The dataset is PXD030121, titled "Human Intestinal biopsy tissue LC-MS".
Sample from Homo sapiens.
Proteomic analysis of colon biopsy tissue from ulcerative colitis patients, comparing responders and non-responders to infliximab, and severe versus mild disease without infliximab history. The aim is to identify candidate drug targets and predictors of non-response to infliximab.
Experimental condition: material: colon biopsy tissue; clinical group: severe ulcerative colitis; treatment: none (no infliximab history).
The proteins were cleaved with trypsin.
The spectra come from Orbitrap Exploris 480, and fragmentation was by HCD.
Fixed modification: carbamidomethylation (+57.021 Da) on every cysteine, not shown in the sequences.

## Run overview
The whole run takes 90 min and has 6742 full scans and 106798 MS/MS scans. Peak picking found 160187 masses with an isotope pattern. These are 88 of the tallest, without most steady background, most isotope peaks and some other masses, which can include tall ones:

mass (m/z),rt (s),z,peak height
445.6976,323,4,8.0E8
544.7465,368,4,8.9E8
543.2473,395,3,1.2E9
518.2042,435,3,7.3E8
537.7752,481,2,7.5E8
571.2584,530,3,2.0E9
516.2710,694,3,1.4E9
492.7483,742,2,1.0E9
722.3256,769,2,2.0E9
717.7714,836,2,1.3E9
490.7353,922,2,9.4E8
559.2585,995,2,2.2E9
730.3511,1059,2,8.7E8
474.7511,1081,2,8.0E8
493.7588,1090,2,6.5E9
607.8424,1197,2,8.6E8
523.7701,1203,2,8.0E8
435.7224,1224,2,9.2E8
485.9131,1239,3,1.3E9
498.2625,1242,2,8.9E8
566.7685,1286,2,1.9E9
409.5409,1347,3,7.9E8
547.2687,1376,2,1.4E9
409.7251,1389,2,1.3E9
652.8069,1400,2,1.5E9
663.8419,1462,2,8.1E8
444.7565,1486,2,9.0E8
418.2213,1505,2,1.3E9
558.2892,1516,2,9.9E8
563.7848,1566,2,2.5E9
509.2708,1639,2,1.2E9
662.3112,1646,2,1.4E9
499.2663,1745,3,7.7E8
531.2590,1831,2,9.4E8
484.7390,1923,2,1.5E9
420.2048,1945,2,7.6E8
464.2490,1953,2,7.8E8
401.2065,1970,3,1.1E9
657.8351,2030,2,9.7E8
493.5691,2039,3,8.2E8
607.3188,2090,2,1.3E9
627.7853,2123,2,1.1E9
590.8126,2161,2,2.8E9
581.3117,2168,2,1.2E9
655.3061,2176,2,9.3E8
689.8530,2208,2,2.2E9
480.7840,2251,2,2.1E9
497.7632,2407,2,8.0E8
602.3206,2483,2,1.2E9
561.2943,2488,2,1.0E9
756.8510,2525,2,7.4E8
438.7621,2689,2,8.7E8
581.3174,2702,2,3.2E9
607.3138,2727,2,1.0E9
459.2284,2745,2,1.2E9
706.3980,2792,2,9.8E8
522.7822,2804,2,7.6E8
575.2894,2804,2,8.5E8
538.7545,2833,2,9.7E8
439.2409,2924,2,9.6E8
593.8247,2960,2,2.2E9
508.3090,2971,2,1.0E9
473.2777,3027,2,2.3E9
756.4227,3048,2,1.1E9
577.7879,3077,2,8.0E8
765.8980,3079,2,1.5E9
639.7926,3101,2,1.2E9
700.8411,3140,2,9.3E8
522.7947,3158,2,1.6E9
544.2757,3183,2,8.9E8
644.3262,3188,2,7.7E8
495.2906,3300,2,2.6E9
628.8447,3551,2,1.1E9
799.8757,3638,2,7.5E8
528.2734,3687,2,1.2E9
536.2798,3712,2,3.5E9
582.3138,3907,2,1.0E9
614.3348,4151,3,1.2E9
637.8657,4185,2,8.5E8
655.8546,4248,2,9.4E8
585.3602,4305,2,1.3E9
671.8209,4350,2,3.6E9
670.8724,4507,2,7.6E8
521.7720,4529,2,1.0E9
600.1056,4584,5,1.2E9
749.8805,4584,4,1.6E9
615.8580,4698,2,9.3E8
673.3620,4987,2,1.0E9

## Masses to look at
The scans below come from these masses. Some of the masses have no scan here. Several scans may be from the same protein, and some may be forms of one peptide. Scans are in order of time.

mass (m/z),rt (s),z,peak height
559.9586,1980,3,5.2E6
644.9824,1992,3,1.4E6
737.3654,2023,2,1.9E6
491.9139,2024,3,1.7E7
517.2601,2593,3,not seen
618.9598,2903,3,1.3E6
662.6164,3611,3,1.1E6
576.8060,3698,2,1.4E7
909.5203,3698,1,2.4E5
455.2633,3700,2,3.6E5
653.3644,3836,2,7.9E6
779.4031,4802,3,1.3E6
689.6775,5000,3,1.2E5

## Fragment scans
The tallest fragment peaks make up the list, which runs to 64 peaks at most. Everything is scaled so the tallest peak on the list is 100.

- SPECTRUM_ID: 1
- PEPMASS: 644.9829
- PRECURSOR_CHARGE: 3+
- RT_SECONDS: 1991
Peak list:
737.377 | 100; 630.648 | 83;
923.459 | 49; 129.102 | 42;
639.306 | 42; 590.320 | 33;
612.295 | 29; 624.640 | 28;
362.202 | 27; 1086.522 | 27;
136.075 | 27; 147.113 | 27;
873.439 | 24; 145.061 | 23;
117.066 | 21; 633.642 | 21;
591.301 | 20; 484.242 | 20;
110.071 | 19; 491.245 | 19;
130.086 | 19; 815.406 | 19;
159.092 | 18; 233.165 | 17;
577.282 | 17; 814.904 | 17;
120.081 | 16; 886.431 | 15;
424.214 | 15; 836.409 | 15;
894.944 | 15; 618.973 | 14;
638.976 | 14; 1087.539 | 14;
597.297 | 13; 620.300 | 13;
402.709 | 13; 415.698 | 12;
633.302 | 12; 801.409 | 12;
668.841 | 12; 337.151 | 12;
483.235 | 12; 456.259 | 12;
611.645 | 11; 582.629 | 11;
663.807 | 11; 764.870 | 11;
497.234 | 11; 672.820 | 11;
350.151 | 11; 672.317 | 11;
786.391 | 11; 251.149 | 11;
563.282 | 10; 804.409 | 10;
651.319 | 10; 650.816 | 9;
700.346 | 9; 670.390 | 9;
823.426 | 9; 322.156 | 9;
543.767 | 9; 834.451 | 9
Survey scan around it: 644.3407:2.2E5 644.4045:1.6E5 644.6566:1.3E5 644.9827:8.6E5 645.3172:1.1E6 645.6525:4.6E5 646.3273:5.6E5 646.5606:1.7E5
Labelled peaks:
* 147.113 = y1 +K
* 362.202 = y3 +SQ
* 491.245 = y4 +E
* 590.320 = y5 +V
* 737.377 = y6 +F
* 923.459 = y7 +W
* 1086.522 = y8 +Y
* 543.767 = y8^2
* 612.295 = y9^2 +H
* 668.841 = y10^2 +L
* 894.944 = y14^2
* 145.061 = b2 +GS
* 424.214 = b8^2
* 672.317 = b11^2 +YWF
* 129.102 = y1-H2O
* 130.086 = y1-NH3
* 886.431 = y14-NH3^2
* 415.698 = b8-NH3^2
* 497.234 = b9-NH3^2
* 663.807 = b11-NH3^2
* 117.066 = a2
* 638.976 = precursor-H2O^3
* 639.306 = precursor-NH3^3
* 251.149 = internal HL
* 322.156 = internal YW-CO
* 350.151 = internal YW
* 110.071 = H immonium
* 120.081 = F immonium
* 136.075 = Y immonium
* 159.092 = W immonium
* 672.820 = b11^2 iso1
Putative IDs:
* GSGSK(carb)HLHYWFVESQK - 0.70
* other - 0.30
Protein: Lysosomal protective protein (CTSA, P10619), if the peptide is right

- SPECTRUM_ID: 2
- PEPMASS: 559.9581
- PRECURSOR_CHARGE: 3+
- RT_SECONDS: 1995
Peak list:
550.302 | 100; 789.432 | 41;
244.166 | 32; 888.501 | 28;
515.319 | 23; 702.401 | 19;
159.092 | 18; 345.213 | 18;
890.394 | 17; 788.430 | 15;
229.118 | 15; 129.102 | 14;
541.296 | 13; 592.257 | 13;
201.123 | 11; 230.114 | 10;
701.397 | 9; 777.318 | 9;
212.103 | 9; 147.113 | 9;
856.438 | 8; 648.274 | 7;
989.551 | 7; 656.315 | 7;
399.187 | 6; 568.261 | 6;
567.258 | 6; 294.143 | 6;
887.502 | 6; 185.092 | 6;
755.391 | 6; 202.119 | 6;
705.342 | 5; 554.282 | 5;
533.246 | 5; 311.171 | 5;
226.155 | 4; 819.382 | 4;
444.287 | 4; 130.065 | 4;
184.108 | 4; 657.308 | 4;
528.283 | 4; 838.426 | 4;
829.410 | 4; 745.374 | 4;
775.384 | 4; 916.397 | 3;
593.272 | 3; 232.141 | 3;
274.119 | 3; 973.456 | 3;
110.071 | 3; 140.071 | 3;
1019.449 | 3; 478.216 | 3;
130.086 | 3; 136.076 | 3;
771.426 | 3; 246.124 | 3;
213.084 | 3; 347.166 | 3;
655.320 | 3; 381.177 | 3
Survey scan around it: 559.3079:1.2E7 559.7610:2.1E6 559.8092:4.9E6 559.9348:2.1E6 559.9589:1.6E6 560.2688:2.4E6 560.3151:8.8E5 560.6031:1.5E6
Labelled peaks:
* 147.113 = y1 +K
* 829.410 = y7
* 775.384 = y14^2
* 129.102 = y1-H2O
* 130.086 = y1-NH3
* 201.123 = y2-NH3
* 554.282 = precursor-NH3^3
* 110.071 = H immonium
* 136.076 = Y immonium
Putative IDs:
* KGDLLNAHYDGYLAK - 0.60
* other - 0.40
Protein: Peptidyl-prolyl cis-trans isomerase FKBP7 (FKBP7, Q9Y680), if the peptide is right
Likely co-fragmented peptide: QTVSWAVTPK [z=2] - b2 230.114, y2 244.166, y3 345.213, y5 515.319, y6 701.397, y7 788.430, y8 887.502

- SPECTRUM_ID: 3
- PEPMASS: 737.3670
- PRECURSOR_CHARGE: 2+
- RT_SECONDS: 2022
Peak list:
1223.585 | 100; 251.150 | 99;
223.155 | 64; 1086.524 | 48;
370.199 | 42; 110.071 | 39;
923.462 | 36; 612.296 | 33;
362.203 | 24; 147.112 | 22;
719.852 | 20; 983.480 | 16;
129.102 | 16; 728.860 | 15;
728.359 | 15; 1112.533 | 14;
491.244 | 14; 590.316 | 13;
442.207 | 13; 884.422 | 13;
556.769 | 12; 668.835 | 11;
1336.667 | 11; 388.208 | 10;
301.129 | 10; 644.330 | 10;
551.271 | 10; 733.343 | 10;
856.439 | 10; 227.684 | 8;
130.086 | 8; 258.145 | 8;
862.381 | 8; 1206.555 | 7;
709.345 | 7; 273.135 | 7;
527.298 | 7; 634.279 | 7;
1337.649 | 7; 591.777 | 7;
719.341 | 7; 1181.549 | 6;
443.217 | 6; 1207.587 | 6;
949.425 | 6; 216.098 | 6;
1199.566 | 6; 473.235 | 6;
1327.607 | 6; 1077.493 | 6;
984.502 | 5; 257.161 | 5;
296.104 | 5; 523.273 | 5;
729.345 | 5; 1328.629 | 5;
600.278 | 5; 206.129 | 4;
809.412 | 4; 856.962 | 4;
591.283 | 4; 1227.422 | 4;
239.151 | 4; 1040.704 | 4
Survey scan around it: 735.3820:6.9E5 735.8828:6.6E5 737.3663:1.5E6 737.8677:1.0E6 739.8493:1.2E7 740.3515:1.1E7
Labelled peaks:
* 147.112 = y1 +K
* 362.203 = y3 +SQ
* 491.244 = y4 +E
* 590.316 = y5 +V
* 923.462 = y7 +WF
* 1086.524 = y8 +Y
* 1223.585 = y9 +H
* 612.296 = y9^2
* 1336.667 = y10 +L
* 668.835 = y10^2
* 251.150 = b2 +HL
* 388.208 = b3 +H
* 551.271 = b4 +Y
* 884.422 = b6 +WF
* 983.480 = b7 +V
* 1112.533 = b8 +E
* 556.769 = b8^2
* 1199.566 = b9 +S
* 600.278 = b9^2
* 1327.607 = b10 +Q
* 129.102 = y1-H2O
* 130.086 = y1-NH3
* 257.161 = y2-H2O
* 258.145 = y2-NH3
* 473.235 = y4-H2O
* 1206.555 = y9-NH3
* 370.199 = b3-H2O
* 719.341 = b5-H2O
* 1181.549 = b9-H2O
* 591.283 = b9-H2O^2
* 223.155 = a2
* 523.273 = a4
* 728.359 = precursor-H2O^2
* 728.860 = precursor-NH3^2
* 216.098 = internal SQ
* 273.135 = internal HY-CO
* 301.129 = internal HY
* 634.279 = internal HYWF
* 110.071 = H immonium
Putative IDs:
* HLHYWFVESQK - 0.99
Protein: Lysosomal protective protein (CTSA, P10619)

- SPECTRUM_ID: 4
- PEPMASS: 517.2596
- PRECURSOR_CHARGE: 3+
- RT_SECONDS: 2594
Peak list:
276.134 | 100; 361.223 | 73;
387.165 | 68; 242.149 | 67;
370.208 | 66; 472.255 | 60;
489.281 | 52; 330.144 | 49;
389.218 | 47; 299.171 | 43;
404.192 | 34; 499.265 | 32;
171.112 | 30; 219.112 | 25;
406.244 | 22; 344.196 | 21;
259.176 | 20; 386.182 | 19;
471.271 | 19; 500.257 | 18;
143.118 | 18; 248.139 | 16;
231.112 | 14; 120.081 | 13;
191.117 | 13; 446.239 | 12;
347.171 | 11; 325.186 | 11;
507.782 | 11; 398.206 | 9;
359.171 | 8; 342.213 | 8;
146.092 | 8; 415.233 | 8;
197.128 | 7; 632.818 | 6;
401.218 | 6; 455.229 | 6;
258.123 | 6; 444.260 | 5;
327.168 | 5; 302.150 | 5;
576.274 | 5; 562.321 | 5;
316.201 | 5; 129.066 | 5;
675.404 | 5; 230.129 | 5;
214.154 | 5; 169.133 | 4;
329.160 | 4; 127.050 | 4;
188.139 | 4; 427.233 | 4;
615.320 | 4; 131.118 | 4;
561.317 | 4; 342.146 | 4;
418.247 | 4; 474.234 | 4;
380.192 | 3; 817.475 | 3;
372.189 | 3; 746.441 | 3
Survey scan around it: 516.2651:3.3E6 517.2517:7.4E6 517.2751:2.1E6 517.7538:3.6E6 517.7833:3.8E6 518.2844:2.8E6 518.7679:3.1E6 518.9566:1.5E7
Labelled peaks:
* 576.274 = y10^2
* 632.818 = y11^2 +L
Putative IDs:
* GDLLNAHYDGYLAK - 0.60
* other - 0.40
Protein: Peptidyl-prolyl cis-trans isomerase FKBP7 (FKBP7, Q9Y680), if the peptide is right

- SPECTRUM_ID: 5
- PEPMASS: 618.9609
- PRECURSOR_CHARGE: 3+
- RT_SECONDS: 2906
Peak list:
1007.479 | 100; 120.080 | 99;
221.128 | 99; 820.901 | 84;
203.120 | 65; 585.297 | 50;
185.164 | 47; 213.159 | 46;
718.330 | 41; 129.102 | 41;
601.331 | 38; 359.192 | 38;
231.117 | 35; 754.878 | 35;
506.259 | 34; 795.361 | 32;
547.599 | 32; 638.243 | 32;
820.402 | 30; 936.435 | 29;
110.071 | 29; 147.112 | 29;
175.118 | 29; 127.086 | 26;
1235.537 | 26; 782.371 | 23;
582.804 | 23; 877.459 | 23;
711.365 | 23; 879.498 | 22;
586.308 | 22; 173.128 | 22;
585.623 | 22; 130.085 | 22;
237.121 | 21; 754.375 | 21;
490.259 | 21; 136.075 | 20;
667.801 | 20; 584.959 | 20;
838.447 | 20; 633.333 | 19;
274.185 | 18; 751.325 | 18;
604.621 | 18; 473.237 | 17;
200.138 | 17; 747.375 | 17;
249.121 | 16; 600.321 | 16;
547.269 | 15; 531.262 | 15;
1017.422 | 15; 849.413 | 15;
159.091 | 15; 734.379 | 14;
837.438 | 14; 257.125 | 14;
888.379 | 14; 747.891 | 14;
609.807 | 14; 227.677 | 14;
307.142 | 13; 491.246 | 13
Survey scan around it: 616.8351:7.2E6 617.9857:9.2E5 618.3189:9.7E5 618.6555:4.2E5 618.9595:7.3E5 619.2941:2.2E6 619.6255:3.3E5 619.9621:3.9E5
Labelled peaks:
* 147.112 = y1 +K
* 307.142 = y2 +C
* 638.243 = y5 +SDE
* 751.325 = y6 +I
* 888.379 = y7 +H
* 1017.422 = y8 +E
* 1235.537 = y10 +FA
* 667.801 = y11^2 +V
* 718.330 = y12^2 +T
* 249.121 = b2 +TF
* 838.447 = b7
* 129.102 = y1-H2O
* 130.085 = y1-NH3
* 795.361 = y13-NH3^2
* 600.321 = b10-H2O^2
* 221.128 = a2
* 110.071 = H immonium
* 120.080 = F immonium
Putative IDs:
* TFK(carb)TVFAEHISDECK - 0.85
* other - 0.15
Protein: Large ribosomal subunit protein uL3 (RPL3, P39023)

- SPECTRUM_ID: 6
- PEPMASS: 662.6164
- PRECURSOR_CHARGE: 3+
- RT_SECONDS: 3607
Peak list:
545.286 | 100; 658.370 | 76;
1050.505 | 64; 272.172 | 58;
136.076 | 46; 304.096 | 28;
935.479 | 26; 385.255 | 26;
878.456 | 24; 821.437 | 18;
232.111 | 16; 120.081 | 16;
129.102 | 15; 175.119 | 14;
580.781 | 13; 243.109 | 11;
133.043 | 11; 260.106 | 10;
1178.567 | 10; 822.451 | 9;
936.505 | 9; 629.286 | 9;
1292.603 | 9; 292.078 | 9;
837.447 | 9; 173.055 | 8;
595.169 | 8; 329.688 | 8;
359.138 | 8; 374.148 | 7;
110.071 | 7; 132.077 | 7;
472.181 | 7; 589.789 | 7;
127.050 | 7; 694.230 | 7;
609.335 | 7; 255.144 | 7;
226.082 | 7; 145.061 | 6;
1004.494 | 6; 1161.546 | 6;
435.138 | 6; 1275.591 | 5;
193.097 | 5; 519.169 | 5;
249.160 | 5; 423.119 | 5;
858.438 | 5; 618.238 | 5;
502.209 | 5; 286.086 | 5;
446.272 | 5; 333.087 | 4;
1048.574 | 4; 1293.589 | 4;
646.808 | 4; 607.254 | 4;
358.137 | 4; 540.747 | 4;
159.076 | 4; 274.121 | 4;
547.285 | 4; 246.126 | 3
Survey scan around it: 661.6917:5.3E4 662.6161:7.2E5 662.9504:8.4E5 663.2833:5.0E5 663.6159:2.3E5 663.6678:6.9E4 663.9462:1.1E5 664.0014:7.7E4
Labelled peaks:
* 175.119 = y1 +R
* 272.172 = y2 +P
* 385.255 = y3 +I
* 545.286 = y4 +C
* 658.370 = y5 +L
* 329.688 = y5^2
* 821.437 = y6 +Y
* 878.456 = y7 +G
* 935.479 = y8 +G
* 1050.505 = y9 +N(deam)
* 1178.567 = y10 +Q
* 589.789 = y10^2
* 1292.603 = y11 +N
* 646.808 = y11^2
* 173.055 = b2 +GD
* 304.096 = b3 +M
* 435.138 = b4 +M
* 595.169 = b5 +C
* 694.230 = b6 +V
* 255.144 = y2-NH3
* 1161.546 = y10-NH3
* 1275.591 = y11-NH3
* 286.086 = b3-H2O
* 145.061 = a2
* 232.111 = internal CV-CO
* 243.109 = internal NQ
* 246.126 = internal LC-CO
* 260.106 = internal CV
* 274.121 = internal LC
* 292.078 = internal MC
* 358.137 = internal NQN(deam)
* 374.148 = internal CVN
* 423.119 = internal MMC
* 502.209 = internal CVNQ
* 133.043 = C(cam) immonium
* 136.076 = Y immonium
Putative IDs:
* GDMMCVNQN(deam)GGYLCIPR - 0.99
Protein: Fibulin-5 (FBLN5, Q9UBX5)

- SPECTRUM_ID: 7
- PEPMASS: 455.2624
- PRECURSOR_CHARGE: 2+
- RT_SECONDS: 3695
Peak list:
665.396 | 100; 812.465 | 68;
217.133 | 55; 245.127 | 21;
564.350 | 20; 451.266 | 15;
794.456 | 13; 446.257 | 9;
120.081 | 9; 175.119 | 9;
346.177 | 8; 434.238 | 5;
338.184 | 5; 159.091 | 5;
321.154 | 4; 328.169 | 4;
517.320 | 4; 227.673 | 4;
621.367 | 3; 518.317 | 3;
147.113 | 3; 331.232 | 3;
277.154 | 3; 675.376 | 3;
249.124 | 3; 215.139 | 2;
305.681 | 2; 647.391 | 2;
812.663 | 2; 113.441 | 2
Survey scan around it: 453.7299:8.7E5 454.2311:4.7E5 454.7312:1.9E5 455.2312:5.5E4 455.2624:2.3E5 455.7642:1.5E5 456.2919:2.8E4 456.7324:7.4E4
Labelled peaks:
* 175.119 = y1 +R
* 338.184 = y2 +Y
* 451.266 = y3 +L
* 564.350 = y4 +I
* 665.396 = y5 +T
* 812.465 = y6 +F
* 245.127 = b2 +PF
* 346.177 = b3 +T
* 321.154 = y2-NH3
* 434.238 = y3-NH3
* 647.391 = y5-H2O
* 794.456 = y6-H2O
* 328.169 = b3-H2O
* 217.133 = a2
* 446.257 = precursor-H2O^2
* 215.139 = internal TI
* 249.124 = internal FT
* 277.154 = internal LY
* 120.081 = F immonium
Putative IDs:
* PFTILYR - 0.99
Protein: Fibulin-5 (FBLN5, Q9UBX5)

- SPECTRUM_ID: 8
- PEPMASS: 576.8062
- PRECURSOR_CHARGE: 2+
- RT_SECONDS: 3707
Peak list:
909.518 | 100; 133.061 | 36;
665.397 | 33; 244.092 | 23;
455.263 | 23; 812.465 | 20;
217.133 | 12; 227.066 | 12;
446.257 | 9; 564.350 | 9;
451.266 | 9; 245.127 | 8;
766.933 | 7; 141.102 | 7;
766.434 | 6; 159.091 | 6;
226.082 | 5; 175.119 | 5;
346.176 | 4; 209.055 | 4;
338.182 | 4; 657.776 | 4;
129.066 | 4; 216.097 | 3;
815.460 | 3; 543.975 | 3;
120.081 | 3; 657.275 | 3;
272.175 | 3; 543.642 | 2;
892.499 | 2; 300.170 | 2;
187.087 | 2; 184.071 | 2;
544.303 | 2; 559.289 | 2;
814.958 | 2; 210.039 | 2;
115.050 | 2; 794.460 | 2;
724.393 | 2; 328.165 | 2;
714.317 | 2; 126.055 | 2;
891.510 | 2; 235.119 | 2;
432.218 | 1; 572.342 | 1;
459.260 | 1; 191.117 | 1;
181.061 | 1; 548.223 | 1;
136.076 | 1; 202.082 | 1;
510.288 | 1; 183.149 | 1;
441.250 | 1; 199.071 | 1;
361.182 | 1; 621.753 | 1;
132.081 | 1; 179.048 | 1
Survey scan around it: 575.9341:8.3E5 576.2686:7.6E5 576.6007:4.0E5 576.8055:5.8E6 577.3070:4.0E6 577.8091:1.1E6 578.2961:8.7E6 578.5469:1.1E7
Compared with scan 7, the neutral mass is about 243.09 Da heavier. Recurring here: that scan's y1, y2, y3, y4, y5 and y6.
Labelled peaks:
* 175.119 = y1 +R
* 338.182 = y2 +Y
* 451.266 = y3 +L
* 564.350 = y4 +I
* 665.397 = y5 +T
* 812.465 = y6 +F
* 909.518 = y7 +P
* 455.263 = y7^2
* 244.092 = b2 +DQ
* 794.460 = y6-H2O
* 891.510 = y7-H2O
* 892.499 = y7-NH3
* 446.257 = y7-H2O^2
* 510.288 = y8-H2O^2
* 226.082 = b2-H2O
* 227.066 = b2-NH3
* 216.097 = a2
* 217.133 = internal PF-CO
* 245.127 = internal PF
* 328.165 = internal PFT-H2O
* 346.176 = internal PFT
* 459.260 = internal PFTI
* 572.342 = internal PFTIL
* 120.081 = F immonium
* 136.076 = Y immonium
Putative IDs:
* DQPFTILYR - 0.99
Protein: Fibulin-5 (FBLN5, Q9UBX5)

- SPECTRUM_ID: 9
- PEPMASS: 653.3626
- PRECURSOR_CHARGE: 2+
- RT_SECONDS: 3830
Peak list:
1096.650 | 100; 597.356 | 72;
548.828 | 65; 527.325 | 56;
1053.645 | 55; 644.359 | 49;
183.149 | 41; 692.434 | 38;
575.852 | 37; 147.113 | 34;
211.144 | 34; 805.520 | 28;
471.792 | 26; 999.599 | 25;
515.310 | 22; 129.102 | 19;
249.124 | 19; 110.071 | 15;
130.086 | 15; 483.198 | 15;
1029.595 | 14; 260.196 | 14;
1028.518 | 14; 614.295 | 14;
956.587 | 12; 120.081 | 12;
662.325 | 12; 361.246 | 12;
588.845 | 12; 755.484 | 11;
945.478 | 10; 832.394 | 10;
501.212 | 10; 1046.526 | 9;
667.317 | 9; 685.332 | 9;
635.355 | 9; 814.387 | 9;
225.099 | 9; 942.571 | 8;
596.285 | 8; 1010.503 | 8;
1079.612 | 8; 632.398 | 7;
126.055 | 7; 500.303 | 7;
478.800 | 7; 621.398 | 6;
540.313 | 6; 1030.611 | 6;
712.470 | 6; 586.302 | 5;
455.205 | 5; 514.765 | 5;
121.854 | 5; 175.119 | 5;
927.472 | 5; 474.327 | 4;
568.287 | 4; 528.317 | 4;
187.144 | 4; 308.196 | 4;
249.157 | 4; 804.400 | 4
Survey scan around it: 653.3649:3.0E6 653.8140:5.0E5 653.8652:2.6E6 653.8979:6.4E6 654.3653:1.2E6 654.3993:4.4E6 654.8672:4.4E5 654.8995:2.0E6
Labelled peaks:
* 147.113 = y1 +K
* 260.196 = y2 +I
* 361.246 = y3 +T
* 474.327 = y4 +L
* 621.398 = y5 +F
* 692.434 = y6 +A
* 805.520 = y7 +I
* 942.571 = y8 +H
* 471.792 = y8^2
* 1029.595 = y9 +S
* 515.310 = y9^2
* 588.845 = y10^2 +F
* 501.212 = b4
* 614.295 = b5 +I
* 685.332 = b6 +A
* 832.394 = b7 +F
* 945.478 = b8 +L
* 1046.526 = b9 +T
* 129.102 = y1-H2O
* 130.086 = y1-NH3
* 483.198 = b4-H2O
* 596.285 = b5-H2O
* 667.317 = b6-H2O
* 814.387 = b7-H2O
* 927.472 = b8-H2O
* 1028.518 = b9-H2O
* 514.765 = b9-H2O^2
* 249.124 = a2
* 586.302 = a5
* 804.400 = a7
* 644.359 = precursor-H2O^2
* 225.099 = internal SH
* 110.071 = H immonium
* 120.081 = F immonium
Putative IDs:
* EFSHIAFLTIK - 0.99
Protein: Lysosomal protective protein (CTSA, P10619)

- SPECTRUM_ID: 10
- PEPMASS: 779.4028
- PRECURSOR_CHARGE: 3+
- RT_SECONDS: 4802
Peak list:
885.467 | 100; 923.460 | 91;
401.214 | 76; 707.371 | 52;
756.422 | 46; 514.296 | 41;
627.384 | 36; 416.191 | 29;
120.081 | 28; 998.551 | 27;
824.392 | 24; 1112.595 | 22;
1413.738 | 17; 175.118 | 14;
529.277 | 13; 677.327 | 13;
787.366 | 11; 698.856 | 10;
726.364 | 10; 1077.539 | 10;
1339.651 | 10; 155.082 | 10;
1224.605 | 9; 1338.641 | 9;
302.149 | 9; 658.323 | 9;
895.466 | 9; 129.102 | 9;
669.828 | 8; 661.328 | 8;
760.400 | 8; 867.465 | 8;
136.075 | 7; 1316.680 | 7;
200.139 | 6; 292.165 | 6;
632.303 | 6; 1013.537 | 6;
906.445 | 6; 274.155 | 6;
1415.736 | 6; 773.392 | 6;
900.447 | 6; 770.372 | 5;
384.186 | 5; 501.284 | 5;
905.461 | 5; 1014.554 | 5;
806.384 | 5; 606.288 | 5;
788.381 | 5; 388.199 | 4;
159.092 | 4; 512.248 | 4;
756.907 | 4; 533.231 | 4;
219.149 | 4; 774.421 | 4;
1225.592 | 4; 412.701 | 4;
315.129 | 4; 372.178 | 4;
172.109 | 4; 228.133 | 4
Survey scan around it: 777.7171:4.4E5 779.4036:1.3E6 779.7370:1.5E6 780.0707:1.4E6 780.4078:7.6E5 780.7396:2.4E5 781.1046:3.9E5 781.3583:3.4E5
Labelled peaks:
* 175.118 = y1 +R
* 401.214 = y3 +PE
* 514.296 = y4 +L
* 627.384 = y5 +L
* 756.422 = y6 +E
* 885.467 = y7 +E
* 998.551 = y8 +I
* 1112.595 = y9 +N
* 1316.680 = y11 +GF
* 1413.738 = y12 +P
* 707.371 = y12^2
* 756.907 = y13^2 +V
* 292.165 = b2 +YK
* 606.288 = b5 +GQE
* 677.327 = b6 +A
* 824.392 = b7 +F
* 412.701 = b7^2
* 923.460 = b8 +V
* 1077.539 = b10 +PG
* 1224.605 = b11 +F
* 1338.641 = b12 +N
* 669.828 = b12^2
* 726.364 = b13^2 +I
* 384.186 = y3-NH3
* 867.465 = y7-H2O
* 698.856 = y12-NH3^2
* 274.155 = b2-H2O
* 806.384 = b7-H2O
* 906.445 = b8-NH3
* 895.466 = a8
* 773.392 = precursor-H2O^3
* 155.082 = internal PG
* 200.139 = internal NI-CO
* 228.133 = internal NI
* 302.149 = internal PGF
* 315.129 = internal GQE
* 372.178 = internal IEE
* 416.191 = internal PGFN
* 529.277 = internal PGFNI
* 658.323 = internal PGFNIE
* 120.081 = F immonium
* 136.075 = Y immonium
* 1339.651 = b12 iso1
Putative IDs:
* YKGQEAFVPGFNIEELLPER - 0.99
Protein: Carbonic anhydrase 12 (CA12, O43570)

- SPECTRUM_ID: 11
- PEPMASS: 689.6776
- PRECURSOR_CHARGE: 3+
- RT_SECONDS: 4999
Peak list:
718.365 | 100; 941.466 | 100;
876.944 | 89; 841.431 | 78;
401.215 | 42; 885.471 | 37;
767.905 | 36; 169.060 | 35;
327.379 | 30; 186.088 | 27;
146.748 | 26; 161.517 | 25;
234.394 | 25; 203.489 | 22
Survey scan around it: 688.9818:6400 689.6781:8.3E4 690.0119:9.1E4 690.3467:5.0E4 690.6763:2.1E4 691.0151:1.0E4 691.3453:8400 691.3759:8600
Labelled peaks:
* 401.215 = y3 +PER
* 718.365 = y12^2
* 767.905 = y13^2 +V
* 841.431 = y14^2 +F
* 876.944 = y15^2 +A
* 941.466 = y16^2 +E
* 186.088 = b2 +GQ
* 169.060 = b2-NH3
Putative IDs:
* GQEAFVPGFNIEELLPER plus a sodium ion in place of a proton (+21.982 Da), site not determined - 0.40
* other - 0.60
Protein: Carbonic anhydrase 12 (CA12, O43570), if the peptide is right

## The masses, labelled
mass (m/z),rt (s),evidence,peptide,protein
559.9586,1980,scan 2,KGDLLNAHYDGYLAK (uncertain),"FKBP7, if the peptide is right"
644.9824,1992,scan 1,GSGSK(carb)HLHYWFVESQK (uncertain),"CTSA, if the peptide is right"
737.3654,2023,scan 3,HLHYWFVESQK,CTSA
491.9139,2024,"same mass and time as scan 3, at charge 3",HLHYWFVESQK,CTSA
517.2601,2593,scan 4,GDLLNAHYDGYLAK (uncertain),"FKBP7, if the peptide is right"
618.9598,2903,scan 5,TFK(carb)TVFAEHISDECK,RPL3
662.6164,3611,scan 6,GDMMCVNQN(deam)GGYLCIPR,FBLN5
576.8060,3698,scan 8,DQPFTILYR,FBLN5
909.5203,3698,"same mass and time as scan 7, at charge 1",PFTILYR,FBLN5
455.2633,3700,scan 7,PFTILYR,FBLN5
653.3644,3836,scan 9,EFSHIAFLTIK,CTSA
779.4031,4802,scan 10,YKGQEAFVPGFNIEELLPER,CA12
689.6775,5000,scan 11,"GQEAFVPGFNIEELLPER, carrying a sodium ion in place of a proton (+21.982 Da) at an undetermined site (only a guess)","CA12, if the peptide is right"

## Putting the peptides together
- Scans 3 and 9: 2 peptides of Lysosomal protective protein (CTSA, P10619). These scans cover residues 61-71 and 443-453 of its 480 residues. Scan 1 may belong here too.
- Scans 6, 7 and 8: 3 peptides of Fibulin-5 (FBLN5, Q9UBX5). These scans cover residues 55-71 and 343-351 of its 448 residues.